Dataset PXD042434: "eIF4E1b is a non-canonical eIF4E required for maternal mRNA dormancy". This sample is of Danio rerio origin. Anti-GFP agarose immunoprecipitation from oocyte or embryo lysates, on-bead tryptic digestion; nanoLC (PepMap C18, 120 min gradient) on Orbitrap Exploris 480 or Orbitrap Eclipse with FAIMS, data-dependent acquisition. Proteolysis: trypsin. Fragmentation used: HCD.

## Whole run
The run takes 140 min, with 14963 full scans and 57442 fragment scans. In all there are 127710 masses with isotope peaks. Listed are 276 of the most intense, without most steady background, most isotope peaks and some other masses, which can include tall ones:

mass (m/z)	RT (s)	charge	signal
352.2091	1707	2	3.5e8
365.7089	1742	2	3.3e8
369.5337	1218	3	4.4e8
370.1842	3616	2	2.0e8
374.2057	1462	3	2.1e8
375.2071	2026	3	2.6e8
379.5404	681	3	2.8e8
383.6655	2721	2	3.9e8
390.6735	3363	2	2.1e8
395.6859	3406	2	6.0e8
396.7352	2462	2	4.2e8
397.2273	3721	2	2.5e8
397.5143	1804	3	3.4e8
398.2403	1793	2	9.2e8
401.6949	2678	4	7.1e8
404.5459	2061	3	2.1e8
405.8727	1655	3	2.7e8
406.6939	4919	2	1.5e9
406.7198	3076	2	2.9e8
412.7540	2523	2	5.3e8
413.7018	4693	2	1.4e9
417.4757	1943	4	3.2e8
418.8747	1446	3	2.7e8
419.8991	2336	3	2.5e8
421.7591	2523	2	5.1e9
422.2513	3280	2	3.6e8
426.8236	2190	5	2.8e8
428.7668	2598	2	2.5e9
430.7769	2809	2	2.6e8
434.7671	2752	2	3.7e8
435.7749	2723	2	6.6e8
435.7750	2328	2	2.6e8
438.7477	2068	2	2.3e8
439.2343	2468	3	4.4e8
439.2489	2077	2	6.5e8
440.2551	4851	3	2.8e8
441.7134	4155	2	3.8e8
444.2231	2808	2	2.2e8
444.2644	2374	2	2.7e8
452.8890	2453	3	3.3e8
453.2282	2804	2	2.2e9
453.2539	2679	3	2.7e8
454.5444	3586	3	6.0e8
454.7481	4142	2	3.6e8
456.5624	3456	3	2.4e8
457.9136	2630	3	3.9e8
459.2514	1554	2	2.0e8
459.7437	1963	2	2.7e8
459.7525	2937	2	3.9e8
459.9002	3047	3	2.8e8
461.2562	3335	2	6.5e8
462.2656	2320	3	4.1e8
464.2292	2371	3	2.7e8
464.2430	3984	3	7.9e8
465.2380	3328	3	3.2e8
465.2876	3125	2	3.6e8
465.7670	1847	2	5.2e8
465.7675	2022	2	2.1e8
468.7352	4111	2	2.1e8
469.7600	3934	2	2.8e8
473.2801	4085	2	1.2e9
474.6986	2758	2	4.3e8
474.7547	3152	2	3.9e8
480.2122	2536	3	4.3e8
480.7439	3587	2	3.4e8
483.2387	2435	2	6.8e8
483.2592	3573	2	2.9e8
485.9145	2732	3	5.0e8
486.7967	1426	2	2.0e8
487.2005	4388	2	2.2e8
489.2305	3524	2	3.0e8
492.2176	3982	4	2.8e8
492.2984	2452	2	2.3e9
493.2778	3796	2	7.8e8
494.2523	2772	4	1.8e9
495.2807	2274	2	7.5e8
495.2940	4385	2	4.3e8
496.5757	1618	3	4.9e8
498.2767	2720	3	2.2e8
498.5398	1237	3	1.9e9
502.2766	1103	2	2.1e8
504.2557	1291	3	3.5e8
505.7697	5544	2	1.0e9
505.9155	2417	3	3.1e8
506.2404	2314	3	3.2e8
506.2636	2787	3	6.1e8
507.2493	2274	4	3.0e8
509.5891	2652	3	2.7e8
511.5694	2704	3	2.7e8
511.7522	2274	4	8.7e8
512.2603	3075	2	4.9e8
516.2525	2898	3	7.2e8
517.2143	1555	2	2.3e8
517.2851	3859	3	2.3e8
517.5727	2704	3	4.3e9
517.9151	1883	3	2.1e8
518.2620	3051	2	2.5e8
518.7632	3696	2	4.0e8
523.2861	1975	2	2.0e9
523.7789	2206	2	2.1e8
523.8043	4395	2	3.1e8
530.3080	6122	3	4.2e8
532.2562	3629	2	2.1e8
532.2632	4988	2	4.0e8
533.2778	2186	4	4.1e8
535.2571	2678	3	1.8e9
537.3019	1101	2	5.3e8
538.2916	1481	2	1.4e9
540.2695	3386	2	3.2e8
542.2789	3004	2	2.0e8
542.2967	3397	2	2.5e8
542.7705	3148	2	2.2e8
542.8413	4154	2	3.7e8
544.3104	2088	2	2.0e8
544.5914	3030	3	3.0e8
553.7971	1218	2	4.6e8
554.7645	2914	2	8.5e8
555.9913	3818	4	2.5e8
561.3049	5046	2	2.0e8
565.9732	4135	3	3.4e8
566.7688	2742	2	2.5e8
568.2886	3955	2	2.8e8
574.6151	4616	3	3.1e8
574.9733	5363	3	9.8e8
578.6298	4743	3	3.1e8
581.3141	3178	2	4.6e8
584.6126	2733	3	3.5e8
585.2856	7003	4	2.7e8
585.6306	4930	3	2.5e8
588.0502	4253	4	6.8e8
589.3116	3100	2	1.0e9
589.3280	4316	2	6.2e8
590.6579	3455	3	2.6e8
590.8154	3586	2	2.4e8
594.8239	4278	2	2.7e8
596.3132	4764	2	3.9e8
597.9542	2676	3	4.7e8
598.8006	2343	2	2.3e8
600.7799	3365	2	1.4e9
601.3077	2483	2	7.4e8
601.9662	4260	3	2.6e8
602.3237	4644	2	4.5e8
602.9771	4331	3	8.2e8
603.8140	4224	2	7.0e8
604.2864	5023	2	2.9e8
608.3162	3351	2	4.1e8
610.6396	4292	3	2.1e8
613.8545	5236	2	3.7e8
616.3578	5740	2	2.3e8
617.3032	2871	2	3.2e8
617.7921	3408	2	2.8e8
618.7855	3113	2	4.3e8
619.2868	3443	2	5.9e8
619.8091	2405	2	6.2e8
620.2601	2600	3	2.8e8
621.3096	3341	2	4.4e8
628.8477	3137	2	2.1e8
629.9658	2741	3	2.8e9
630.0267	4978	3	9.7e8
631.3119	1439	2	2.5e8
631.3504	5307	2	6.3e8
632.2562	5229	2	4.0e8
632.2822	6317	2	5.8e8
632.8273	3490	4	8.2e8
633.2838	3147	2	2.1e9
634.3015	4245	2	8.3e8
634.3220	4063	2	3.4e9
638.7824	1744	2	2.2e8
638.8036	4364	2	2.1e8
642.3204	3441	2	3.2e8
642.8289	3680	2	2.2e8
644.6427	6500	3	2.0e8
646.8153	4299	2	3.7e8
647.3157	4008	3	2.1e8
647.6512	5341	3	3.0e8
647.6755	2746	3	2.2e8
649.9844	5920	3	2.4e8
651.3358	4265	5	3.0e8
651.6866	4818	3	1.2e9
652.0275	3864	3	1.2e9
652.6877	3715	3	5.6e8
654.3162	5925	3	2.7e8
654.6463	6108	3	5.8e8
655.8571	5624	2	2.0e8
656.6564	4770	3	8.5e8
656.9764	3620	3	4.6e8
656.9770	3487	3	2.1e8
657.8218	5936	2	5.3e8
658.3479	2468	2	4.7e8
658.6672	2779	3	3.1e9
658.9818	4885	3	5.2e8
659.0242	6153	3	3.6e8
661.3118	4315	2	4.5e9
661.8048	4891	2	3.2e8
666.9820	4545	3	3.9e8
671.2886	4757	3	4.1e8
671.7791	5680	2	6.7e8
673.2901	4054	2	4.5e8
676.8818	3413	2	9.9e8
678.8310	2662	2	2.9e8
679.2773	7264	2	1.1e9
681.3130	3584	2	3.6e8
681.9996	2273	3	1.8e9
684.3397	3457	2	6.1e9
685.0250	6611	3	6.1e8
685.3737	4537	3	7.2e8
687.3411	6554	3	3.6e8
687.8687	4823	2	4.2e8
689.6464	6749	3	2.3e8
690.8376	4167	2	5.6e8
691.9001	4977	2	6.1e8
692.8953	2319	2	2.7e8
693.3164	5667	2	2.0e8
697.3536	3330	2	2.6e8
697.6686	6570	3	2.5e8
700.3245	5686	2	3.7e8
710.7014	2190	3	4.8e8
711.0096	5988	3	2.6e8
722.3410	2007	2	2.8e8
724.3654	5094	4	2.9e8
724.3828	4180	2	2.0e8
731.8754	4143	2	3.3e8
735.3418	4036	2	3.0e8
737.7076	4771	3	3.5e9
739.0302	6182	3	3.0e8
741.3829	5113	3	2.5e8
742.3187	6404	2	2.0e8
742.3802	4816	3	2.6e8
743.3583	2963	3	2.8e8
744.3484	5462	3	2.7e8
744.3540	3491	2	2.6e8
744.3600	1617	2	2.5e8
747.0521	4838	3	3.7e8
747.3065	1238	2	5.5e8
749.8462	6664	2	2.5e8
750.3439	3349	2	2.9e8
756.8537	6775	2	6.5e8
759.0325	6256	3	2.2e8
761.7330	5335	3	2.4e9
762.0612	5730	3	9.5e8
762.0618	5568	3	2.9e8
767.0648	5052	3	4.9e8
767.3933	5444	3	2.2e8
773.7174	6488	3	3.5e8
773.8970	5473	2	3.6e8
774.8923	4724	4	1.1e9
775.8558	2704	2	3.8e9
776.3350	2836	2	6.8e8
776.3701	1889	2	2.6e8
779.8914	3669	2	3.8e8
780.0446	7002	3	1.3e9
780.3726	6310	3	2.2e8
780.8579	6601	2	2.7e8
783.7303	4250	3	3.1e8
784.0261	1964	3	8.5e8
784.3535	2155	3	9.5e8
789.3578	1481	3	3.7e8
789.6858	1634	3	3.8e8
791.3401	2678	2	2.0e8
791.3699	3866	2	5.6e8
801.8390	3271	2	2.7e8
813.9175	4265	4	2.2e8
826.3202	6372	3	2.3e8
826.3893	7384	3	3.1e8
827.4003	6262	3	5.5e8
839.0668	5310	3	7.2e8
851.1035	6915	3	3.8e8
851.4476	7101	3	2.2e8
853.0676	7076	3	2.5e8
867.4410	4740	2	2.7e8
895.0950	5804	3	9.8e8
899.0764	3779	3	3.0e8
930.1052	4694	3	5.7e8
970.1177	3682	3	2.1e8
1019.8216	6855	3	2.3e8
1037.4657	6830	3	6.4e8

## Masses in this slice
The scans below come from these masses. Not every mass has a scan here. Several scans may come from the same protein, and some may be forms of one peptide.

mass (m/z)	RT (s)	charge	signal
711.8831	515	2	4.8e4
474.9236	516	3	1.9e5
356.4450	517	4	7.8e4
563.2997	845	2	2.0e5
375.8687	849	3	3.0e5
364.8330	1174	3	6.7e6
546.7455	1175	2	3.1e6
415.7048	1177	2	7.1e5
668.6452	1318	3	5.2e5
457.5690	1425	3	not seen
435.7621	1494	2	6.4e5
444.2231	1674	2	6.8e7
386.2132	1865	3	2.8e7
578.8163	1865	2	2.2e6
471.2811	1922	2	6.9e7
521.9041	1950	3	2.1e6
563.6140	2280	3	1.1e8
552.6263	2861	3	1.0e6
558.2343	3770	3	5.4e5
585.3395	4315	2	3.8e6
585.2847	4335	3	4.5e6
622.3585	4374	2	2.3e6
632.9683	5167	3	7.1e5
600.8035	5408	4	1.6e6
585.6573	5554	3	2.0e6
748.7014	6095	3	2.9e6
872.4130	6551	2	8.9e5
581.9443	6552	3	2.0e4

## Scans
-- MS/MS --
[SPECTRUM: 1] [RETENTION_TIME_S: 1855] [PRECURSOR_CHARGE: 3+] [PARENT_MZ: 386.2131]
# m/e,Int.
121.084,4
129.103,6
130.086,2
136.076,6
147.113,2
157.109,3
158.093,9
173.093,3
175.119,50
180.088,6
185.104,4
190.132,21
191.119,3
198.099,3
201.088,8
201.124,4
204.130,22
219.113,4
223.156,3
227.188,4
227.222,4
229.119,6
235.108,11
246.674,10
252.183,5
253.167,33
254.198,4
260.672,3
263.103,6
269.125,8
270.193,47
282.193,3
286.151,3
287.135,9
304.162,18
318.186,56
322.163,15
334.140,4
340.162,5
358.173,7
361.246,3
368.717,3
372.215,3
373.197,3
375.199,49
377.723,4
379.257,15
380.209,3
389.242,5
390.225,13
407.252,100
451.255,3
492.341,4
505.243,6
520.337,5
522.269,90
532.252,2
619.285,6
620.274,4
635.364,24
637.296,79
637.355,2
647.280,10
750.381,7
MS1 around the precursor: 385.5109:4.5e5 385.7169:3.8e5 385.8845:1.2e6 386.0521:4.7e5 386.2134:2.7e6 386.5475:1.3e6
Ion assignments:
- 157.109: y1-H2O
- 158.093: y1-NH3
- 173.093: int. AE-CO
- 175.119: y1
- 191.119: int. FA-CO
- 201.088: int. AE
- 201.124: int. ID-CO
- 204.130: b3^2
- 219.113: int. FA
- 229.119: int. ID
- 235.108: int. DF-CO
- 252.183: b2-H2O
- 253.167: b2-NH3
- 260.672: b4^2
- 263.103: int. DF
- 270.193: b2
- 286.151: y2-H2O
- 287.135: y2-NH3
- 304.162: y2
- 318.186: b5^2
- 334.140: int. DFA
- 358.173: y3-NH3
- 375.199: y3
- 379.257: a3
- 380.209: precursor-H2O^3
- 389.242: b3-H2O
- 390.225: b3-NH3
- 407.252: b3
- 492.341: a4
- 505.243: y4-NH3
- 520.337: b4
- 522.269: y4
- 619.285: y5-H2O
- 620.274: y5-NH3
- 635.364: b5
- 637.296: y5
- 750.381: y6
Call: LRHIDFAER
Est. probability: 99%
Competing matches: none
Protein: Large ribosomal subunit protein uL2 (rpl8, Q6P0V6)

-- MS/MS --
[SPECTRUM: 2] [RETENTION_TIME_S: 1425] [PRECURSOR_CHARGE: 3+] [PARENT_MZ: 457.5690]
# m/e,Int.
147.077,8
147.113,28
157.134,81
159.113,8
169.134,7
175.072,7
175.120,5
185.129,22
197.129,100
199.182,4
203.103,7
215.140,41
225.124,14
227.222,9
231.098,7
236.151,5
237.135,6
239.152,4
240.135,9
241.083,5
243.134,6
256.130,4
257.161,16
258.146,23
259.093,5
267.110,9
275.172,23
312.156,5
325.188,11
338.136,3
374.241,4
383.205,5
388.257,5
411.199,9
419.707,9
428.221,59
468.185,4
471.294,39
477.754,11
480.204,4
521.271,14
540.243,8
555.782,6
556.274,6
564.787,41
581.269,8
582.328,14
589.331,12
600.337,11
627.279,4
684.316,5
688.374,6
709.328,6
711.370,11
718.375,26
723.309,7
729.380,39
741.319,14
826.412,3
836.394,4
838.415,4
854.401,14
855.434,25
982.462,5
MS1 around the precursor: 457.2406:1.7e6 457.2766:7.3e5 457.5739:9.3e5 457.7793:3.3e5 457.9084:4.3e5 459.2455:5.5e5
Ion assignments:
- 147.113: y1
- 215.140: a2
- 225.124: b2-H2O
- 243.134: b2
- 257.161: y2-H2O
- 258.146: y2-NH3
- 275.172: y2
- 312.156: b3-H2O
- 388.257: y3
- 411.199: int. SSVH
- 419.707: y7-NH3^2
- 428.221: y7^2
- 468.185: int. HESN
- 477.754: y8^2
- 521.271: y9^2
- 555.782: y10-H2O^2
- 556.274: y10-NH3^2
- 564.787: y10^2
- 589.331: y5
- 718.375: y6
- 838.415: y7-NH3
- 855.434: y7
Call: ELSSVHESNLQK
Est. probability: 99%
Competing matches: none
Protein: Mitochondria-eating protein (spata18, Q503Q1)

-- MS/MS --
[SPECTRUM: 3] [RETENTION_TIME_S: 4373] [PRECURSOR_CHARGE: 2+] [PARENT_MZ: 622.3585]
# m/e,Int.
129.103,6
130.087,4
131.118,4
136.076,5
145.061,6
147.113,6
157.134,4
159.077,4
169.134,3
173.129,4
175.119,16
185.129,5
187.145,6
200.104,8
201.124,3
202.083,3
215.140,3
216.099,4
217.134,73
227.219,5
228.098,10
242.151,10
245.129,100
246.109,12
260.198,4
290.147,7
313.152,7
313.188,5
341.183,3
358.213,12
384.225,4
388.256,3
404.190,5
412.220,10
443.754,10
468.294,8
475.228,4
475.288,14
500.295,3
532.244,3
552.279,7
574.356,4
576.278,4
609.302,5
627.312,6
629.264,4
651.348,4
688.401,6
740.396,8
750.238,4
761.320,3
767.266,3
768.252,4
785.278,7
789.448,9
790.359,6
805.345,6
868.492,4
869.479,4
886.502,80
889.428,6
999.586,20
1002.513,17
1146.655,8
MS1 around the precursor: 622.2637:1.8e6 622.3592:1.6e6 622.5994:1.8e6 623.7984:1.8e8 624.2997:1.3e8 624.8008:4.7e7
Ion assignments:
- 129.103: y1-H2O
- 130.087: y1-NH3
- 147.113: y1
- 216.099: int. TN
- 217.134: a2
- 242.151: int. QL
- 245.129: b2
- 260.198: y2
- 313.152: int. PTN
- 358.213: b3
- 388.256: y3
- 412.220: int. PTNV
- 443.754: y8^2
- 475.288: y4
- 500.295: y9^2
- 574.356: y5
- 627.312: int. PTNVSQ
- 688.401: y6
- 789.448: y7
- 868.492: y8-H2O
- 869.479: y8-NH3
- 886.502: y8
- 999.586: y9
- 1146.655: y10
Call: PFLPTNVSQLK
Est. probability: 99%
Competing matches: none
Protein: Osteoclast-stimulating factor 1 (myo1ea, E7FDV0)

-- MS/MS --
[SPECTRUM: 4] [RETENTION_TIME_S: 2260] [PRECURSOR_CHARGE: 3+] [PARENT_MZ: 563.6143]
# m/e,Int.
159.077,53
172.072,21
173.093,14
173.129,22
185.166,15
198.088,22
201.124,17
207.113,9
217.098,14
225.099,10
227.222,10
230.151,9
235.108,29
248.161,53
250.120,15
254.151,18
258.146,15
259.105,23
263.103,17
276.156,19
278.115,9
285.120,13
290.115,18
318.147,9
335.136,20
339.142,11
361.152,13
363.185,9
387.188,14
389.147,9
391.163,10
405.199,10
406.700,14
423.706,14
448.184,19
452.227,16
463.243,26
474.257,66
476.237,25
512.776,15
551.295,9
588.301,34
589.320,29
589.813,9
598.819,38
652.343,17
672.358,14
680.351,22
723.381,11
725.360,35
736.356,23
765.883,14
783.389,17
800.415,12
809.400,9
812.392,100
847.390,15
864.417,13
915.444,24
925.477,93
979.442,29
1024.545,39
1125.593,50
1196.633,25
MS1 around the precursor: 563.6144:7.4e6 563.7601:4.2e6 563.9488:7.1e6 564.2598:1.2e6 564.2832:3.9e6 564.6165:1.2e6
Ion assignments:
- 159.077: b2
- 172.072: int. GN
- 173.093: int. AT
- 173.129: int. TV-CO
- 198.088: b3-H2O
- 201.124: int. TV
- 207.113: int. YA-CO
- 225.099: int. SH
- 230.151: y2-H2O
- 235.108: int. YA
- 248.161: y2
- 250.120: int. NY-CO
- 259.105: int. SGN
- 278.115: int. NY
- 335.136: int. GNY
- 339.142: int. SHN
- 363.185: y6^2
- 406.700: y7^2
- 452.227: int. ISHN
- 463.243: y8^2
- 474.257: y4
- 512.776: y9^2
- 588.301: y5
- 589.813: y11-H2O^2
- 598.819: y11^2
- 680.351: y12^2
- 725.360: y6
- 765.883: y14^2
- 809.400: y15^2
- 812.392: y7
- 925.477: y8
- 1024.545: y9
- 1125.593: y10
- 1196.633: y11
Call: ASGNYATVISHNPETK
Est. probability: 99%
Competing matches: none
Protein: Large ribosomal subunit protein uL2 (rpl8, Q6P0V6)
Looks chimeric with: FDQM(ox)LAEEK/2 at m/z 563.76, with b2 263.103, y2 276.156, b3 391.163, y3 405.199, y4 476.237, y5 589.320, y6 736.356, y7 864.417, y8 979.442

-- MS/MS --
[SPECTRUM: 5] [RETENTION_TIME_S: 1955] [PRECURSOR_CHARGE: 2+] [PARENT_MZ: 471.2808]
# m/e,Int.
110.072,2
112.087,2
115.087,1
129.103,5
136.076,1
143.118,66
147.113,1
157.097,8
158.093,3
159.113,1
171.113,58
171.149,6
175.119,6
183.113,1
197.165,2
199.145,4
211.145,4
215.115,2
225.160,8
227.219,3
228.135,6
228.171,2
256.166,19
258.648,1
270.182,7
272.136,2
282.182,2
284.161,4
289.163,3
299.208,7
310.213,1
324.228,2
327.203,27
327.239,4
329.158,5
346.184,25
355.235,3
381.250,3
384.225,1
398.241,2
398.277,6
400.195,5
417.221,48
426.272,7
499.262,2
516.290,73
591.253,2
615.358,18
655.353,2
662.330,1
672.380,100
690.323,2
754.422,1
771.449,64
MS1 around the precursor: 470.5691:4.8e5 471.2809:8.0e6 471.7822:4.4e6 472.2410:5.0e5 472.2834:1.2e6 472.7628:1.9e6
Ion assignments:
- 112.087: R-NH3 immonium
- 129.103: int. VG-CO
- 143.118: a2
- 157.097: int. VG
- 158.093: y1-NH3
- 171.113: b2
- 171.149: int. VV-CO
- 175.119: y1
- 199.145: int. VV
- 215.115: y2-NH3
- 228.135: int. VAG
- 256.166: int. VVG
- 258.648: y6^2
- 270.182: b3
- 272.136: y3-NH3
- 289.163: y3
- 299.208: a4
- 327.203: b4
- 329.158: y4-NH3
- 346.184: y4
- 355.235: int. VVGV
- 398.277: a5
- 400.195: y5-NH3
- 417.221: y5
- 426.272: b5
- 499.262: y6-NH3
- 516.290: y6
- 615.358: y7
- 655.353: y8-NH3
- 672.380: y8
- 754.422: y9-NH3
- 771.449: y9
Call: AVVGVVAGGGR
Est. probability: 99%
Competing matches: none
Protein: Large ribosomal subunit protein uL2 (rpl8, Q6P0V6)

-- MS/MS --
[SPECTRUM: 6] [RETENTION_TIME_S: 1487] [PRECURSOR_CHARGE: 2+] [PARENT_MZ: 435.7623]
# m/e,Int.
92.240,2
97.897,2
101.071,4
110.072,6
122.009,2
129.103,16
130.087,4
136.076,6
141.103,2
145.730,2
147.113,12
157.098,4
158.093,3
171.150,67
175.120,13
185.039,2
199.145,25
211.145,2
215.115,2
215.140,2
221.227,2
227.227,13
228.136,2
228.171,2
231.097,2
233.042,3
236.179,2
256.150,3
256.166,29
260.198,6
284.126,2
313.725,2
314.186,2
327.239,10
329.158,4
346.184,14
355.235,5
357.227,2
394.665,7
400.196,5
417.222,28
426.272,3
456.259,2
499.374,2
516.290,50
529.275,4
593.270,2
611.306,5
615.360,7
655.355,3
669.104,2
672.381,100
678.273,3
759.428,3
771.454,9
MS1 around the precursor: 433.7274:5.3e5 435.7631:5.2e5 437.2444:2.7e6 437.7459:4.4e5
Against scan 5, the neutral mass is about 71.04 Da lighter. Shared peaks include scan 5's y1, y4, y5, y6, y7, y8 and y9. Moved by the same mass: scan 5's b3 to 199.145 (b2 here), b4 to 256.166 (b3 here), b5 to 355.235 (b4 here).
Ion assignments:
- 129.103: int. VG-CO
- 157.098: int. VG
- 158.093: y1-NH3
- 171.150: a2
- 175.120: y1
- 199.145: b2
- 215.115: y2-NH3
- 228.136: int. VAG
- 228.171: a3
- 256.166: b3
- 327.239: a4
- 329.158: y4-NH3
- 346.184: y4
- 355.235: b4
- 400.196: y5-NH3
- 417.222: y5
- 516.290: y6
- 615.360: y7
- 655.355: y8-NH3
- 672.381: y8
- 771.454: y9
Call: VVGVVAGGGR
Est. probability: 99%
Competing matches: none
Protein: Large ribosomal subunit protein uL2 (rpl8, Q6P0V6)

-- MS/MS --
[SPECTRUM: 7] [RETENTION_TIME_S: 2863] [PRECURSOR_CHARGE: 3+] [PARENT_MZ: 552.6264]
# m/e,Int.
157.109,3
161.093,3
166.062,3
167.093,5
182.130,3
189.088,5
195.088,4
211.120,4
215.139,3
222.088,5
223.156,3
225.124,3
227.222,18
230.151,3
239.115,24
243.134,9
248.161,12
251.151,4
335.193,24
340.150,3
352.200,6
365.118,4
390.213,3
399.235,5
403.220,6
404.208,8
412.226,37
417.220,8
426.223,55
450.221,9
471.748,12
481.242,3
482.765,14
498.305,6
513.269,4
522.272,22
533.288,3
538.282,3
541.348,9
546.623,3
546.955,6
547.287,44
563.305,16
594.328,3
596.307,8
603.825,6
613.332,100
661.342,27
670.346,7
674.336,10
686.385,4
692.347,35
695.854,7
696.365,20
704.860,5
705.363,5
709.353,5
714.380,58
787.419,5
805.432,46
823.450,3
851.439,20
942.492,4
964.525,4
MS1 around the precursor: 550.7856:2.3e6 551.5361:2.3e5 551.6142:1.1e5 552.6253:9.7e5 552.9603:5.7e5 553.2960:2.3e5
Ion assignments:
- 161.093: int. ST-CO
- 189.088: int. ST
- 211.120: int. TH-CO
- 215.139: int. EL-CO
- 223.156: int. HI-CO
- 225.124: int. EL-H2O
- 230.151: y2-H2O
- 239.115: int. TH
- 243.134: int. EL
- 248.161: y2
- 251.151: int. HI
- 335.193: y3
- 352.200: int. THI
- 399.235: b3
- 403.220: y7^2
- 417.220: b7-H2O^2
- 426.223: b7^2
- 450.221: y4
- 471.748: y8^2
- 481.242: int. THIE
- 482.765: b8^2
- 498.305: b4
- 513.269: y9-H2O^2
- 522.272: y9^2
- 538.282: b9-H2O^2
- 546.623: precursor-H2O^3
- 546.955: precursor-NH3^3
- 547.287: b9^2
- 563.305: y5
- 596.307: b5-NH3
- 603.825: b10^2
- 613.332: b5
- 661.342: b11^2
- 674.336: y6-H2O
- 686.385: a6
- 692.347: y6
- 695.854: b12-H2O^2
- 696.365: b6-H2O
- 704.860: b12^2
- 705.363: b12^2 isotope
- 714.380: b6
- 787.419: y7-H2O
- 805.432: y7
- 851.439: b7
- 942.492: y8
- 964.525: b8
Call: RELVDTHIELDSTK
Est. probability: 99%
Competing matches: none
Protein: Mitochondria-eating protein (spata18, Q503Q1)

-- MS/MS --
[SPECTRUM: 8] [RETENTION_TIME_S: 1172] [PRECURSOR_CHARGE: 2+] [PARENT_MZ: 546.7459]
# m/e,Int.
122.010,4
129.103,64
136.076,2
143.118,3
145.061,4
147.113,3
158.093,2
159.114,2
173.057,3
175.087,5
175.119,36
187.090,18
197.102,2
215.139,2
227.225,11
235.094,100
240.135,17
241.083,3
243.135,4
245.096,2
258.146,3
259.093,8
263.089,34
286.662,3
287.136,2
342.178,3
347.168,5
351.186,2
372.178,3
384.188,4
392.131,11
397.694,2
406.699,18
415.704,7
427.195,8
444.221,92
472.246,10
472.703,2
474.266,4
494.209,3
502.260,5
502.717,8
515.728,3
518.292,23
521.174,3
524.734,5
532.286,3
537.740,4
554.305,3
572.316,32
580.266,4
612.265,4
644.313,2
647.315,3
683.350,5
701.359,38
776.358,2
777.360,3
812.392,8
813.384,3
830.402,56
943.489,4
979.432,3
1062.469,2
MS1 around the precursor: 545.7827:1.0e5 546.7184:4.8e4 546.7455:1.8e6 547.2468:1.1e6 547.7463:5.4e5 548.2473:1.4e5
Ion assignments:
- 122.010: a1
- 145.061: int. GD-CO
- 158.093: y1-NH3
- 173.057: int. GD
- 175.119: y1
- 215.139: int. LE-CO
- 235.094: a2
- 240.135: int. EK-H2O
- 241.083: int. EE-H2O
- 243.135: int. LE
- 258.146: int. EK
- 259.093: int. EE
- 263.089: b2
- 286.662: y5^2
- 342.178: y6-H2O^2
- 347.168: y3
- 351.186: y6^2
- 372.178: int. LEE
- 392.131: b3
- 406.699: y7-H2O^2
- 415.704: y7^2
- 427.195: y4-NH3
- 444.221: y4
- 472.246: y8^2
- 521.174: b4
- 537.740: precursor-H2O^2
- 554.305: y5-H2O
- 572.316: y5
- 683.350: y6-H2O
- 701.359: y6
- 812.392: y7-H2O
- 830.402: y7
- 943.489: y8
Call: C[+45.9877]LEEKPGDR
Est. probability: 90%
Competing matches: none
Protein: Large ribosomal subunit protein uL2 (rpl8, Q6P0V6)

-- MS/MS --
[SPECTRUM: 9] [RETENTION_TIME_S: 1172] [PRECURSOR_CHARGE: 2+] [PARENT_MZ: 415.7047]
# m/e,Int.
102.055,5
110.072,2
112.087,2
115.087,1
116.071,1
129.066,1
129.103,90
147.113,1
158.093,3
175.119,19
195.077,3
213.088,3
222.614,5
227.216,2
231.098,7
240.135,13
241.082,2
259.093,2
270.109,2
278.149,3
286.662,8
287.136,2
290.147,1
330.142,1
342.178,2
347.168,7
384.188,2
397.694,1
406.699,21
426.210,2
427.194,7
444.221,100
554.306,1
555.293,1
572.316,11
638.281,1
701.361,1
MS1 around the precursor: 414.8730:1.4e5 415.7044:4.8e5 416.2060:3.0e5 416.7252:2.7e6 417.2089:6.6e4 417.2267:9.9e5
Relative to scan 8, the neutral mass is about 262.08 Da lighter. The two peak together, so the shorter may have broken off the longer in the ion source. Shared peaks include that scan's y1, y3, y4, y5, y5^2 and y6. Shifted by that mass: that scan's b4 to 259.093 (b2 here).
Ion assignments:
- 102.055: a1
- 112.087: R-NH3 immonium
- 158.093: y1-NH3
- 175.119: y1
- 222.614: y4^2
- 231.098: a2
- 241.082: b2-H2O
- 259.093: b2
- 270.109: int. PGD
- 278.149: y5-NH3^2
- 286.662: y5^2
- 290.147: y2
- 330.142: y3-NH3
- 342.178: y6-H2O^2
- 347.168: y3
- 406.699: precursor-H2O^2
- 426.210: y4-H2O
- 427.194: y4-NH3
- 444.221: y4
- 554.306: y5-H2O
- 555.293: y5-NH3
- 572.316: y5
- 638.281: b6-H2O
- 701.361: y6
Call: EEKPGDR
Est. probability: 99%
Competing matches: none
Protein: Large ribosomal subunit protein uL2 (rpl8, Q6P0V6)

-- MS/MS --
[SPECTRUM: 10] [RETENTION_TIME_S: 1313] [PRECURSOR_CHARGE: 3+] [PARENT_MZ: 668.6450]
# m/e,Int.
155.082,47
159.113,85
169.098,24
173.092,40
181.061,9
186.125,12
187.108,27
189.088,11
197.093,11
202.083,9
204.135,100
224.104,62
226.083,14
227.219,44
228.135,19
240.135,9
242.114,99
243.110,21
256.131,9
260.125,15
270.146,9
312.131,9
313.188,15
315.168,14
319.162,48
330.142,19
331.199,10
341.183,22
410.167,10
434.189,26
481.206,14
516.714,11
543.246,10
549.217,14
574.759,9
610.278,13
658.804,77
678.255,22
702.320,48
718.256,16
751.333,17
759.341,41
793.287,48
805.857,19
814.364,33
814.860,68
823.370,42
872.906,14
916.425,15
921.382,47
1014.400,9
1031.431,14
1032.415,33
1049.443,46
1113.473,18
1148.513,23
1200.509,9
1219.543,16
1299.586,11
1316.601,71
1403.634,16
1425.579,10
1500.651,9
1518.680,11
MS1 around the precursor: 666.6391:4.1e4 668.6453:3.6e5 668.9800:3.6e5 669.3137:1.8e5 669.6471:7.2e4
Ion assignments:
- 155.082: b2-H2O
- 169.098: int. PA
- 173.092: b2
- 186.125: y2-H2O
- 187.108: y2-NH3
- 189.088: int. TS
- 202.083: int. NS
- 204.135: y2
- 228.135: int. VQ
- 242.114: b3-H2O
- 243.110: int. QN
- 256.131: int. SPA
- 260.125: b3
- 312.131: int. QNS-H2O
- 315.168: int. SVQ
- 319.162: y3
- 330.142: int. QNS
- 341.183: b4-H2O
- 434.189: y4
- 516.714: y9-NH3^2
- 549.217: y5
- 574.759: y10^2
- 610.278: y11^2
- 658.804: y12^2
- 678.255: y6
- 702.320: y13^2
- 759.341: y14^2
- 793.287: y7
- 814.364: y15-H2O^2
- 814.860: y15-NH3^2
- 823.370: y15^2
- 872.906: y16^2
- 916.425: y17^2
- 921.382: y8
- 1031.431: y9-H2O
- 1032.415: y9-NH3
- 1049.443: y9
- 1148.513: y10
- 1219.543: y11
- 1316.601: y12
- 1403.634: y13
- 1500.651: y14-NH3
Call: ATSVQNSPAVQKDEDDDGK
Est. probability: 99%
Competing matches: none
Protein: Solute carrier family 12 member 2 (slc12a2, A0A0G2KTI4)

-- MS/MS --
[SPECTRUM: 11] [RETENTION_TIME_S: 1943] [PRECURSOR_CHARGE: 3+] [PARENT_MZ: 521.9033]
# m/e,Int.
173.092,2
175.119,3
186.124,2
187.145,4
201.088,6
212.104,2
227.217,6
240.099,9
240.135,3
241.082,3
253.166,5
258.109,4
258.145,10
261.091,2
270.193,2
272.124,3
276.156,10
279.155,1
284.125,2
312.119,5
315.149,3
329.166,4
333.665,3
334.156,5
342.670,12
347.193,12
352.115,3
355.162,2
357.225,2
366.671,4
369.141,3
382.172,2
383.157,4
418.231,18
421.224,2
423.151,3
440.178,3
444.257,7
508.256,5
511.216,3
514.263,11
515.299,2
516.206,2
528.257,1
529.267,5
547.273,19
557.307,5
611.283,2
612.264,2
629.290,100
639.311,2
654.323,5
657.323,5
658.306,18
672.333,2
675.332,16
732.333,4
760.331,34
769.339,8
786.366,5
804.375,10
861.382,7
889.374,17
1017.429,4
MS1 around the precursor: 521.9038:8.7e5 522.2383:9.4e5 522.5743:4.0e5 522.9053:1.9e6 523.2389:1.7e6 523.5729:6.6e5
Ion assignments:
- 173.092: int. EA-CO
- 201.088: int. EA
- 240.099: int. EQ-H2O
- 253.166: b2-NH3
- 258.109: int. EQ
- 258.145: y2-H2O
- 261.091: int. ME
- 270.193: b2
- 272.124: int. EAA
- 276.156: y2
- 315.149: b5^2
- 329.166: y6-H2O^2
- 347.193: y3
- 418.231: y4
- 514.263: b4
- 516.206: int. REDD
- 529.267: y5-H2O
- 547.273: y5
- 611.283: b5-H2O
- 612.264: b5-NH3
- 629.290: b5
- 657.323: y6-H2O
- 658.306: y6-NH3
- 675.332: y6
- 732.333: a6
- 760.331: b6
- 786.366: y7-H2O
- 804.375: y7
- 861.382: a7
- 889.374: b7
- 1017.429: b8
Call: LREDDMEQEAAEK
Est. probability: 99%
Competing matches: none
Protein: Solute carrier family 12 member 2 (slc12a2, A0A0G2KTI4)

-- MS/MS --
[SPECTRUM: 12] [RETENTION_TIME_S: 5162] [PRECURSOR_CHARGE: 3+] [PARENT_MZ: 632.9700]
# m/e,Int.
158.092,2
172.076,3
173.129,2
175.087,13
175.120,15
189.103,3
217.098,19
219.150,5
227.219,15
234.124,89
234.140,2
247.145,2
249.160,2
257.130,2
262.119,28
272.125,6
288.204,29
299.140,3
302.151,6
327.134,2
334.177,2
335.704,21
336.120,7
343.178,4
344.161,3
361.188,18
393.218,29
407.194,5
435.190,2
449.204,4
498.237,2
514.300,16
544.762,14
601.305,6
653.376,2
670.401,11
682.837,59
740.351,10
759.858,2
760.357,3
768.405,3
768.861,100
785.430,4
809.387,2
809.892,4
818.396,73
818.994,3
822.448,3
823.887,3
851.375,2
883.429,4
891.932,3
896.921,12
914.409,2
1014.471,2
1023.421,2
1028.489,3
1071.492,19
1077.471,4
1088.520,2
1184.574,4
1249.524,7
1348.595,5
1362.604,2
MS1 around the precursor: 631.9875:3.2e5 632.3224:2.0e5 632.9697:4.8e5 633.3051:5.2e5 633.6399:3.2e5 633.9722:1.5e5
Ion assignments:
- 158.092: y1-NH3
- 175.120: y1
- 219.150: int. FV-CO
- 234.124: a2
- 247.145: int. FV
- 262.119: b2
- 272.125: int. VGD
- 288.204: y2
- 334.177: int. YLG
- 335.704: y5^2
- 336.120: int. GDY
- 343.178: b3-H2O
- 344.161: b3-NH3
- 361.188: b3
- 393.218: y6^2
- 435.190: int. VGDY
- 449.204: int. GDYL
- 514.300: y4
- 544.762: y9^2
- 601.305: y10^2
- 653.376: y5-NH3
- 670.401: y5
- 682.837: y11^2
- 740.351: y12^2
- 759.858: y13-H2O^2
- 760.357: y13-H2O^2 isotope
- 768.405: y6-NH3
- 768.861: y13^2
- 785.430: y6
- 809.387: b7
- 818.396: y14^2
- 883.429: y7-NH3
- 891.932: y15^2
- 1014.471: y8-NH3
- 1071.492: y9-NH3
- 1088.520: y9
- 1184.574: y10-NH3
Call: NFVGDYLGMDDRPELR
Est. probability: 99%
Competing matches: none
Protein: Osteoclast-stimulating factor 1 (myo1ea, E7FDV0)

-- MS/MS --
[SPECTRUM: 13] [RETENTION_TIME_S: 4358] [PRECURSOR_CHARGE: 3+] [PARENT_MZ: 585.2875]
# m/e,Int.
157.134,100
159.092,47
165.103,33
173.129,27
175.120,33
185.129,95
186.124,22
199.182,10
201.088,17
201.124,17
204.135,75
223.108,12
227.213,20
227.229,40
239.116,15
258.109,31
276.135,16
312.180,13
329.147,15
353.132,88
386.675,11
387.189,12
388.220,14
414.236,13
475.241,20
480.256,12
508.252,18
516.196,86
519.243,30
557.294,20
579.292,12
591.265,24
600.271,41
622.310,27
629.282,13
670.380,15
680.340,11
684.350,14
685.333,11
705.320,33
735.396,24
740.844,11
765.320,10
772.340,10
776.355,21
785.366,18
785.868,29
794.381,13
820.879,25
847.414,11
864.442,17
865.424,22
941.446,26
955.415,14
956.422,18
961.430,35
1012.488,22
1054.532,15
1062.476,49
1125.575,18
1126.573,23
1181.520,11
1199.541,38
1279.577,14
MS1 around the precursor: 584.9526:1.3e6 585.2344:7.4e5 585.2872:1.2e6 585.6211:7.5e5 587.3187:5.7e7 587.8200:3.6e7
Ion assignments:
- 157.134: a2
- 185.129: b2
- 186.124: y2-H2O
- 201.088: int. AE
- 204.135: y2
- 239.116: int. HT
- 258.109: int. AEG
- 276.135: int. QF
- 329.147: int. AAEG
- 353.132: y3
- 516.196: y4
- 591.265: y10-H2O^2
- 600.271: y10^2
- 629.282: y5
- 685.333: y12^2
- 740.844: y13-H2O^2
- 776.355: y6
- 785.366: y14^2
- 785.868: y14^2 isotope
- 820.879: y15^2
- 961.430: y8
- 1062.476: y9
- 1125.575: b11
- 1126.573: b11 isotope
- 1181.520: y10-H2O
- 1199.541: y10
Call: IAAEGIHTGQFIYC[+45.9877]GK
Est. probability: 90%
Competing matches: none
Protein: Large ribosomal subunit protein uL2 (rpl8, Q6P0V6)

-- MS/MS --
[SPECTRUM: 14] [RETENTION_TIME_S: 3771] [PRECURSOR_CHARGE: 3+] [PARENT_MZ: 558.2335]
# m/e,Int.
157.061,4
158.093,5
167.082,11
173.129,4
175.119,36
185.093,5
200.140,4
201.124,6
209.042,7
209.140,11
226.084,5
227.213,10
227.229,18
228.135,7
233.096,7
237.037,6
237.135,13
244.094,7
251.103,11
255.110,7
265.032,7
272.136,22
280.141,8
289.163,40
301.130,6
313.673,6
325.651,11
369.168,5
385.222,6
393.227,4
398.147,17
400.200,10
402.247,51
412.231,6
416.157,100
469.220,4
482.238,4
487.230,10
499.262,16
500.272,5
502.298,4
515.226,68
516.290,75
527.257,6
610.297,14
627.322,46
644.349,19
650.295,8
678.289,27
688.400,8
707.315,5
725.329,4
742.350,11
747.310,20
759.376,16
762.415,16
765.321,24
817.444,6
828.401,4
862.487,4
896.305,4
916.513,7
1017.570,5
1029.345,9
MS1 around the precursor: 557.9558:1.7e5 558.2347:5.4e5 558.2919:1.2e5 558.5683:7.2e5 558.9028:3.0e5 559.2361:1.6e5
Ion assignments:
- 158.093: y1-NH3
- 175.119: y1
- 200.140: int. NL-CO
- 209.042: int. SC[+45.9877]-CO
- 209.140: int. HV-CO
- 228.135: int. NL
- 237.037: int. SC[+45.9877]
- 237.135: int. HV
- 244.094: int. DQ
- 251.103: a2
- 265.032: int. C[+45.9877]D
- 272.136: y2-NH3
- 289.163: y2
- 301.130: int. YH
- 385.222: y3-NH3
- 398.147: b3-H2O
- 400.200: int. YHV
- 402.247: y3
- 416.157: b3
- 487.230: a4
- 499.262: y4-NH3
- 515.226: b4
- 516.290: y4
- 627.322: y5-NH3
- 644.349: y5
- 650.295: a5
- 678.289: b5
- 742.350: y6-NH3
- 747.310: b6-H2O
- 759.376: y6
- 765.321: b6
- 896.305: b7-H2O
- 1029.345: b8
Call: DYHVYSC[+45.9877]DQNLNR
Est. probability: 90%
Competing matches: none
Protein: Mitochondria-eating protein (spata18, Q503Q1)

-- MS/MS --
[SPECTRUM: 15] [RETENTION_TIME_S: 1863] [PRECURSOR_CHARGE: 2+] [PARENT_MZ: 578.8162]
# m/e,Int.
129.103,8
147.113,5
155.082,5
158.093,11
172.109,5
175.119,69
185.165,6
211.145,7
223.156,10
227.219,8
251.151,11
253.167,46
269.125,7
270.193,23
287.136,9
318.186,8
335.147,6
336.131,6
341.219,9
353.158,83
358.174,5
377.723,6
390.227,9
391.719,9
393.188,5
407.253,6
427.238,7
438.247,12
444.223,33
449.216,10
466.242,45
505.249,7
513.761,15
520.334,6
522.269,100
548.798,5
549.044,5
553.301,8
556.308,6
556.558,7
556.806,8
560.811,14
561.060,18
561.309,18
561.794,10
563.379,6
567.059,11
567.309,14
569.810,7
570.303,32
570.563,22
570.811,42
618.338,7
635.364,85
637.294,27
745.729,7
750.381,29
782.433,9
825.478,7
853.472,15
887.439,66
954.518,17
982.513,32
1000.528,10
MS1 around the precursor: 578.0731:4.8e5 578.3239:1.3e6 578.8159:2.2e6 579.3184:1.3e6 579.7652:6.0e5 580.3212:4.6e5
The same neutral mass as scan 1, in a different charge state and at about the same time. The peaks in common include scan 1's b3, b4, b5, b5^2, y1, y4, y5 and y6.
Ion assignments:
- 158.093: y1-NH3
- 175.119: y1
- 223.156: int. HI-CO
- 251.151: int. HI
- 253.167: b2-NH3
- 270.193: b2
- 287.136: y2-NH3
- 318.186: b5^2
- 358.174: y3-NH3
- 390.227: b3-NH3
- 391.719: b6^2
- 407.253: b3
- 427.238: b7^2
- 444.223: y7^2
- 513.761: y8-NH3^2
- 520.334: b4
- 522.269: y4
- 569.810: precursor-H2O^2
- 570.303: precursor-NH3^2
- 618.338: b5-NH3
- 635.364: b5
- 637.294: y5
- 750.381: y6
- 782.433: b6
- 825.478: a7
- 853.472: b7
- 887.439: y7
- 954.518: a8
- 982.513: b8
Call: LRHIDFAER
Est. probability: 99%
Competing matches: none
Protein: Large ribosomal subunit protein uL2 (rpl8, Q6P0V6)

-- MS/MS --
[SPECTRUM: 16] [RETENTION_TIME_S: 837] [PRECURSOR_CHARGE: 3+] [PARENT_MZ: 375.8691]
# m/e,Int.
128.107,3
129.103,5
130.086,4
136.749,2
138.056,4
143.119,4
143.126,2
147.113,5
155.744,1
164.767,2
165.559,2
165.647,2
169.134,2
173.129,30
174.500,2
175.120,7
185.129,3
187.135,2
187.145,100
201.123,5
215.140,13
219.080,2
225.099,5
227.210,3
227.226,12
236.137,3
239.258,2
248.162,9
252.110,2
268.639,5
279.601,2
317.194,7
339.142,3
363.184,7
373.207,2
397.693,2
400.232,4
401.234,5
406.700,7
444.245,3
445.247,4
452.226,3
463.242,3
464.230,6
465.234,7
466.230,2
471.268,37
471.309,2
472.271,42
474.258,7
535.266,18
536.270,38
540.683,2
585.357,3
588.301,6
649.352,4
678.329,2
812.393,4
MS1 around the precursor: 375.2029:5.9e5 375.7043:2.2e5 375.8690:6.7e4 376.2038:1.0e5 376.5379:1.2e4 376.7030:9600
Against scan 4, the neutral mass is about 563.24 Da lighter. Shared peaks include scan 4's y2, y4, y5, y6^2, y7, y7^2 and y8^2.
Ion assignments:
- 129.103: y1-H2O
- 130.086: y1-NH3
- 147.113: y1
- 173.129: a2
- 201.123: b2
- 248.162: y2
- 363.184: y6^2
- 397.693: y7-H2O^2
- 406.700: y7^2
- 463.242: y8^2
- 474.258: y4
- 588.301: y5
- 812.393: y7
Call: TVISHNPETK
Est. probability: 99%
Competing matches: none
Protein: Large ribosomal subunit protein uL2 (rpl8, Q6P0V6)

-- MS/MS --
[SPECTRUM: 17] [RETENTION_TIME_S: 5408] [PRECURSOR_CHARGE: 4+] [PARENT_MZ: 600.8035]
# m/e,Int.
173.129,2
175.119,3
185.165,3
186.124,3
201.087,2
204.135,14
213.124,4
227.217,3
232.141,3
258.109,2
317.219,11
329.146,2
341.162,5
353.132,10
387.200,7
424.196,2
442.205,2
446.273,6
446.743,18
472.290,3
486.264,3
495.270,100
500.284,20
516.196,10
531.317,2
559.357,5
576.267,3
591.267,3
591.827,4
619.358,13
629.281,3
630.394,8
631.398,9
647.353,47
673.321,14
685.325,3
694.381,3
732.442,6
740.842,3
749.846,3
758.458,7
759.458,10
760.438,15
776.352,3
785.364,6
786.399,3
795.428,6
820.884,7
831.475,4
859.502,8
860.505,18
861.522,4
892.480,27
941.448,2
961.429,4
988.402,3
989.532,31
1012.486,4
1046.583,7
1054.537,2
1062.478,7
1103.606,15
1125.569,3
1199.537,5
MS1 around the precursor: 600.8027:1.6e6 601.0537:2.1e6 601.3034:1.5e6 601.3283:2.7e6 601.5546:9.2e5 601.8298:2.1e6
Compared with scan 13, the neutral mass is about 646.34 Da heavier. The peaks in common include scan 13's y5, y6, y8, y9, y10, y12^2, y14^2 and y15^2. Moved by the same mass: scan 13's b2 to 831.475 (b7 here).
Ion assignments:
- 186.124: y2-H2O
- 204.135: y2
- 258.109: int. AEG
- 329.146: int. AAEG
- 353.132: y3
- 387.200: b3
- 424.196: int. HTGQ
- 472.290: a4
- 500.284: b4
- 516.196: y4
- 591.267: y10-H2O^2
- 619.358: a5
- 629.281: y5
- 647.353: b5
- 685.325: y12^2
- 732.442: a6
- 740.842: y13-H2O^2
- 749.846: y13^2
- 760.438: b6
- 776.352: y6
- 785.364: y14^2
- 820.884: y15^2
- 831.475: b7
- 961.429: y8
- 1062.478: y9
- 1199.537: y10
Call: RTELFIAAEGIHTGQFIYC[+45.9877]GK
Est. probability: 90%
Competing matches: none
Protein: Large ribosomal subunit protein uL2 (rpl8, Q6P0V6)

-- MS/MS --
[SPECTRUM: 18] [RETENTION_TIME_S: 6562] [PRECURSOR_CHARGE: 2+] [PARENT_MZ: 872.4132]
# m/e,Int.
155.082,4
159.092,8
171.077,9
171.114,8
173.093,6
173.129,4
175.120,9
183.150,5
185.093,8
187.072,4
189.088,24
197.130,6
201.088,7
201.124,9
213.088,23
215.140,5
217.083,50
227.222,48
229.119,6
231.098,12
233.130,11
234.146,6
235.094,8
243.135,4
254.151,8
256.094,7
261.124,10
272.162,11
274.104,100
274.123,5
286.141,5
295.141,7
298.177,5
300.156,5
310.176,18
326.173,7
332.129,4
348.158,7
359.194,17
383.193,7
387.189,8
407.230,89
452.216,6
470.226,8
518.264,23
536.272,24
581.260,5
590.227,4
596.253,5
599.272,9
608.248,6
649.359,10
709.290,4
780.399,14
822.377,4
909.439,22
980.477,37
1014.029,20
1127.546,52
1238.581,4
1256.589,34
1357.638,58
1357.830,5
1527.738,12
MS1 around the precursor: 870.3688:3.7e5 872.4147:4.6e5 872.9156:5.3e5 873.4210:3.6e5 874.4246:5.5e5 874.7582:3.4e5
Ion assignments:
- 171.114: int. GL
- 173.093: int. AE-CO
- 187.072: int. EG
- 189.088: a2
- 197.130: int. LT-H2O
- 201.088: int. AE
- 213.088: int. TE-H2O
- 215.140: int. LT
- 217.083: b2
- 231.098: int. TE
- 233.130: int. PY-CO
- 243.135: int. IE
- 254.151: int. GLT-H2O
- 256.094: b3-H2O
- 261.124: int. PY
- 272.162: int. GLT
- 274.104: b3
- 300.156: int. EGL
- 310.176: y2
- 332.129: int. AEM
- 348.158: int. EFA
- 359.194: a4
- 387.189: b4
- 407.230: y3
- 470.226: b5-H2O
- 518.264: y4-H2O
- 536.272: y4
- 599.272: b6-H2O
- 649.359: y5
- 780.399: y6
- 909.439: y7
- 980.477: y8
- 1127.546: y9
- 1238.581: y10-H2O
- 1256.589: y10
- 1357.638: y11
- 1527.738: y13
Call: SEGLTEFAEMIEPYK
Est. probability: 99%
Competing matches: none
Protein: Solute carrier family 12 member 2 (slc12a2, A0A0G2KTI4)

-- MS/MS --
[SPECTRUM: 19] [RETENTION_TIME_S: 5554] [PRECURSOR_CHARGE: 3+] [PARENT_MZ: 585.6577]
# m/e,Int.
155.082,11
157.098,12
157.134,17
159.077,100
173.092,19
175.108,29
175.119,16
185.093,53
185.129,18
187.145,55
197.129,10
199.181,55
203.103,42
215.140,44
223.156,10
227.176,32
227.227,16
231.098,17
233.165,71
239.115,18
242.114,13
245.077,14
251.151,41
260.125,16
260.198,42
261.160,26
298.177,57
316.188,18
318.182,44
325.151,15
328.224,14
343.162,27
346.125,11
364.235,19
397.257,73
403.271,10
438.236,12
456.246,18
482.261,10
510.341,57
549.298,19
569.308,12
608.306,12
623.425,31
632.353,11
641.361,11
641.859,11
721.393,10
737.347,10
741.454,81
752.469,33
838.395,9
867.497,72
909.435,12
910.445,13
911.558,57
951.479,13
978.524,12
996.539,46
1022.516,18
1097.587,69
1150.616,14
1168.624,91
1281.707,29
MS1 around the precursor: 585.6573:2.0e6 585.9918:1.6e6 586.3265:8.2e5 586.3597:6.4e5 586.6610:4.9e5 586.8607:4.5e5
Ion assignments:
- 155.082: int. AT-H2O
- 157.134: int. LA-CO
- 159.077: b2
- 173.092: int. AT
- 175.108: int. TT-CO
- 185.093: int. TT-H2O
- 185.129: int. LA
- 187.145: int. TL-CO
- 197.129: int. TL-H2O
- 199.181: int. LL-CO
- 203.103: int. TT
- 215.140: int. TL
- 223.156: int. LH-CO
- 227.176: int. LL
- 231.098: int. TE
- 242.114: b3-H2O
- 245.077: int. ED
- 251.151: int. LH
- 260.125: b3
- 260.198: y2
- 298.177: int. TTL-H2O
- 316.188: int. TTL
- 328.224: int. TLL
- 343.162: b4-H2O
- 346.125: int. TED
- 364.235: int. ILH
- 397.257: y3
- 456.246: b5-H2O
- 510.341: y4
- 549.298: y9^2
- 623.425: y5
- 632.353: y11-H2O^2
- 641.361: y11^2
- 641.859: y11^2 isotope
- 752.469: y6
- 867.497: y7
- 978.524: y8-H2O
- 996.539: y8
- 1097.587: y9
- 1150.616: y10-H2O
- 1168.624: y10
- 1281.707: y11
Call: SATTLLATEDEILHLK
Est. probability: 99%
Competing matches: none
Protein: Mitochondria-eating protein (spata18, Q503Q1)

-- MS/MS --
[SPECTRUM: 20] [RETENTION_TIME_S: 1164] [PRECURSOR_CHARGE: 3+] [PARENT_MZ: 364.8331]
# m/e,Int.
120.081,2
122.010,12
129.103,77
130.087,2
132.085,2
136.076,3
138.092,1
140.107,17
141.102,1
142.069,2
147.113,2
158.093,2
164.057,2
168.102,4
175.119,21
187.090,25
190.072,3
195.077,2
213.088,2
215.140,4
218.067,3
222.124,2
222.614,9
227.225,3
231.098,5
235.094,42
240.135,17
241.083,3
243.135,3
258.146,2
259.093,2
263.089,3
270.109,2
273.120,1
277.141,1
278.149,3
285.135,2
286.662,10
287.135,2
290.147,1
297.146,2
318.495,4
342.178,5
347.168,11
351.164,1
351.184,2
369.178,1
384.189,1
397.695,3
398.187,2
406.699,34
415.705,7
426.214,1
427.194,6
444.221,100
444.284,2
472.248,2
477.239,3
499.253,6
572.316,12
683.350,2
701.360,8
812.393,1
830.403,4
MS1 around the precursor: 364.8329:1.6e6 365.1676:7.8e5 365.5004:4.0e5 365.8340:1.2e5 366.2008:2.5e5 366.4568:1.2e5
The same neutral mass as scan 8, in a different charge state and at about the same time. Recurring here: scan 8's y4, y5, y5^2, y6, y6^2, y7, y7^2 and y8^2.
Ion assignments:
- 122.010: a1
- 158.093: y1-NH3
- 175.119: y1
- 215.140: int. LE-CO
- 222.614: y4^2
- 231.098: int. EE-CO
- 235.094: a2
- 240.135: int. EK-H2O
- 241.083: int. EE-H2O
- 243.135: int. LE
- 258.146: int. EK
- 259.093: int. EE
- 263.089: b2
- 270.109: int. PGD
- 273.120: y2-NH3
- 278.149: y5-NH3^2
- 286.662: y5^2
- 290.147: y2
- 342.178: y6-H2O^2
- 347.168: y3
- 351.184: y6^2
- 406.699: y7-H2O^2
- 415.705: y7^2
- 426.214: y4-H2O
- 427.194: y4-NH3
- 444.221: y4
- 472.248: y8^2
- 572.316: y5
- 683.350: y6-H2O
- 701.360: y6
- 812.393: y7-H2O
- 830.403: y7
Call: C[+45.9877]LEEKPGDR
Est. probability: 90%
Competing matches: none
Protein: Large ribosomal subunit protein uL2 (rpl8, Q6P0V6)

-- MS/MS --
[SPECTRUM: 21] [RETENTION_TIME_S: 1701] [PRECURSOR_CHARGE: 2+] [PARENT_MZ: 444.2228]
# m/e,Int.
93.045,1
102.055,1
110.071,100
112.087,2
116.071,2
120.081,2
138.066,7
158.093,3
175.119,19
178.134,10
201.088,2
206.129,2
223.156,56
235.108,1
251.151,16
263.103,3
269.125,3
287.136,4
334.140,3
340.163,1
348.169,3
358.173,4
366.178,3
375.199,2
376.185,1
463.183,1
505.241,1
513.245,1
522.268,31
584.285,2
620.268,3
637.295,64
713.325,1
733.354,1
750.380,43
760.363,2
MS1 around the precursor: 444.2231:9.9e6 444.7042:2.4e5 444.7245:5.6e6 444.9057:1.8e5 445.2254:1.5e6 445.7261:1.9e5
Relative to scan 1, the neutral mass is about 269.19 Da lighter. Shared peaks include scan 1's y1, y3, y4, y5 and y6. Shifted by that mass: scan 1's b4 to 251.151 (b2 here), b5 to 366.178 (b3 here).
Ion assignments:
- 102.055: E immonium
- 110.071: H immonium
- 112.087: R-NH3 immonium
- 120.081: F immonium
- 158.093: y1-NH3
- 175.119: y1
- 201.088: int. AE
- 223.156: a2
- 235.108: int. DF-CO
- 251.151: b2
- 263.103: int. DF
- 287.136: y2-NH3
- 334.140: int. DFA
- 348.169: b3-H2O
- 358.173: y3-NH3
- 366.178: b3
- 375.199: y3
- 376.185: int. IDF
- 463.183: int. DFAE
- 505.241: y4-NH3
- 513.245: b4
- 522.268: y4
- 584.285: b5
- 620.268: y5-NH3
- 637.295: y5
- 713.325: b6
- 733.354: y6-NH3
- 750.380: y6
Call: HIDFAER
Est. probability: 99%
Competing matches: none
Protein: Large ribosomal subunit protein uL2 (rpl8, Q6P0V6)

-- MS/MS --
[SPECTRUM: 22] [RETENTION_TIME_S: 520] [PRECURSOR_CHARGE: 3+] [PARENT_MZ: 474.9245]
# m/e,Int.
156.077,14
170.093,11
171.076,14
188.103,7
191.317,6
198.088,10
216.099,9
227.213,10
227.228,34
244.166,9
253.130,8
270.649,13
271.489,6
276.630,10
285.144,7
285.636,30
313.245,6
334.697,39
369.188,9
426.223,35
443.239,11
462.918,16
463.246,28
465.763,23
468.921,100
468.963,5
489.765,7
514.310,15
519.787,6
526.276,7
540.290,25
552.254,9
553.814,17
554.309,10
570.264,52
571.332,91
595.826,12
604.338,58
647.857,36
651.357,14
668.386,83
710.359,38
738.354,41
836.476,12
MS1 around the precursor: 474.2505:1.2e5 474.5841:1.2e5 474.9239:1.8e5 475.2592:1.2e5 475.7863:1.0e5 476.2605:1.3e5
Ion assignments:
- 188.103: a2
- 198.088: b2-H2O
- 216.099: b2
- 244.166: y2
- 285.144: b5-H2O^2
- 285.636: b5-NH3^2
- 334.697: y7^2
- 369.188: b7-H2O^2
- 468.921: precursor-H2O^3
- 514.310: y5
- 553.814: y11^2
- 554.309: y6-NH3
- 570.264: b5-NH3
- 571.332: y6
- 595.826: y12-NH3^2
- 604.338: y12^2
- 647.857: y13^2
- 651.357: y7-NH3
- 668.386: y7
- 738.354: b7-NH3
- 836.476: y9
Call: QSTNRPAPGGGRPK
Est. probability: 99%
Competing matches: none
Protein: Osteoclast-stimulating factor 1 (myo1ea, E7FDV0)

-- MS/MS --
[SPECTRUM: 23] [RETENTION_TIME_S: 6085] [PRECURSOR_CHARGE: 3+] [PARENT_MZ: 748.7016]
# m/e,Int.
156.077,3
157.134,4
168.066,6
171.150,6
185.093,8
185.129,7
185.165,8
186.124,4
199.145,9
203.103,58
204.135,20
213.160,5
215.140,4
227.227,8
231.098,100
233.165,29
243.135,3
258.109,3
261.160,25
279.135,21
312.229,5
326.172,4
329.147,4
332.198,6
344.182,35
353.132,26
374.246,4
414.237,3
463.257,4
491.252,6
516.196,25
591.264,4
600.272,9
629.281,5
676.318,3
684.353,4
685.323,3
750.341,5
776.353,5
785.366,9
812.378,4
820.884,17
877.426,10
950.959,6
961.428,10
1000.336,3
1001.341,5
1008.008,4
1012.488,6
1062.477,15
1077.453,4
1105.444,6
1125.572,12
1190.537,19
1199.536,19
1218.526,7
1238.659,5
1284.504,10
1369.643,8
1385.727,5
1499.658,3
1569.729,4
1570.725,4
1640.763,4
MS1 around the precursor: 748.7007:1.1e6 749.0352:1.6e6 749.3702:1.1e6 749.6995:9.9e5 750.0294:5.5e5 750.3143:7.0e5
Relative to scan 17, this peptide measures about 156.10 Da lighter. The peaks in common include that scan's y5, y6, y8, y9, y10, y12^2, y14^2 and y15^2. Shifted by that mass: that scan's b3 to 231.098 (b2 here), b4 to 344.182 (b3 here), b5 to 491.252 (b4 here).
Ion assignments:
- 157.134: int. IA-CO
- 185.129: int. IA
- 186.124: y2-H2O
- 203.103: a2
- 204.135: y2
- 215.140: int. EL-CO
- 231.098: b2
- 233.165: int. LF-CO
- 243.135: int. EL
- 258.109: int. AEG
- 261.160: int. LF
- 326.172: b3-H2O
- 329.147: int. AAEG
- 332.198: int. FIA
- 344.182: b3
- 353.132: y3
- 374.246: int. LFI
- 463.257: a4
- 491.252: b4
- 516.196: y4
- 591.264: y10-H2O^2
- 600.272: y10^2
- 629.281: y5
- 676.318: y12-H2O^2
- 685.323: y12^2
- 776.353: y6
- 785.366: y14^2
- 812.378: y15-NH3^2
- 820.884: y15^2
- 877.426: y16^2
- 950.959: y17^2
- 961.428: y8
- 1062.477: y9
- 1199.536: y10
- 1369.643: y12
- 1569.729: y14
- 1570.725: y14 isotope
- 1640.763: y15
Call: TELFIAAEGIHTGQFIYC[+45.9877]GK
Est. probability: 90%
Competing matches: none
Protein: Large ribosomal subunit protein uL2 (rpl8, Q6P0V6)

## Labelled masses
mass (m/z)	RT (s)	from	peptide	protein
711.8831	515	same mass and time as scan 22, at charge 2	QSTNRPAPGGGRPK	myo1ea
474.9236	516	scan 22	QSTNRPAPGGGRPK	myo1ea
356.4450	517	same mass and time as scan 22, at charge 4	QSTNRPAPGGGRPK	myo1ea
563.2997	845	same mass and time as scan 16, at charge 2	TVISHNPETK	rpl8
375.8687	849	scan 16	TVISHNPETK	rpl8
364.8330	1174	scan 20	C[+45.9877]LEEKPGDR	rpl8
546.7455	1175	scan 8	C[+45.9877]LEEKPGDR	rpl8
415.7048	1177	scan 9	EEKPGDR	rpl8
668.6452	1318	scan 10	ATSVQNSPAVQKDEDDDGK	slc12a2
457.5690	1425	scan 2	ELSSVHESNLQK	spata18
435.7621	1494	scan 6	VVGVVAGGGR	rpl8
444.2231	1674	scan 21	HIDFAER	rpl8
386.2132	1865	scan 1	LRHIDFAER	rpl8
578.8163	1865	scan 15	LRHIDFAER	rpl8
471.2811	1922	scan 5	AVVGVVAGGGR	rpl8
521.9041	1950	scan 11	LREDDMEQEAAEK	slc12a2
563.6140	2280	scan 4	ASGNYATVISHNPETK	rpl8
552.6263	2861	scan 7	RELVDTHIELDSTK	spata18
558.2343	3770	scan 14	DYHVYSC[+45.9877]DQNLNR	spata18
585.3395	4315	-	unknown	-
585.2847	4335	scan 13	IAAEGIHTGQFIYC[+45.9877]GK	rpl8
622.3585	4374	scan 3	PFLPTNVSQLK	myo1ea
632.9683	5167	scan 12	NFVGDYLGMDDRPELR	myo1ea
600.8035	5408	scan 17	RTELFIAAEGIHTGQFIYC[+45.9877]GK	rpl8
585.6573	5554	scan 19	SATTLLATEDEILHLK	spata18
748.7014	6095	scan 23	TELFIAAEGIHTGQFIYC[+45.9877]GK	rpl8
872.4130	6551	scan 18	SEGLTEFAEMIEPYK	slc12a2
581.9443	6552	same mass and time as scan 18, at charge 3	SEGLTEFAEMIEPYK	slc12a2

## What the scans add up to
- Scans 1, 4, 5, 6, 8, 9, 13, 15, 16, 17, 20, 21 and 23: 11 peptides of Large ribosomal subunit protein uL2 (rpl8, Q6P0V6). These scans cover residues 29-37, 72-92, 115-123, 129-144 and 164-174 of its 257 residues.
- Scans 2, 7, 14 and 19: 4 peptides of Mitochondria-eating protein (spata18, Q503Q1). These scans cover residues 27-39, 114-125, 142-155 and 158-173 of its 490 residues.
- Scans 3, 12 and 22: 3 peptides of Osteoclast-stimulating factor 1 (myo1ea, E7FDV0). These scans cover residues 740-755, 990-1000 and 1040-1053 of its 1117 residues.
- Scans 10, 11 and 18: 3 peptides of Solute carrier family 12 member 2 (slc12a2, A0A0G2KTI4). These scans cover residues 889-907 and 1022-1049 of its 1136 residues.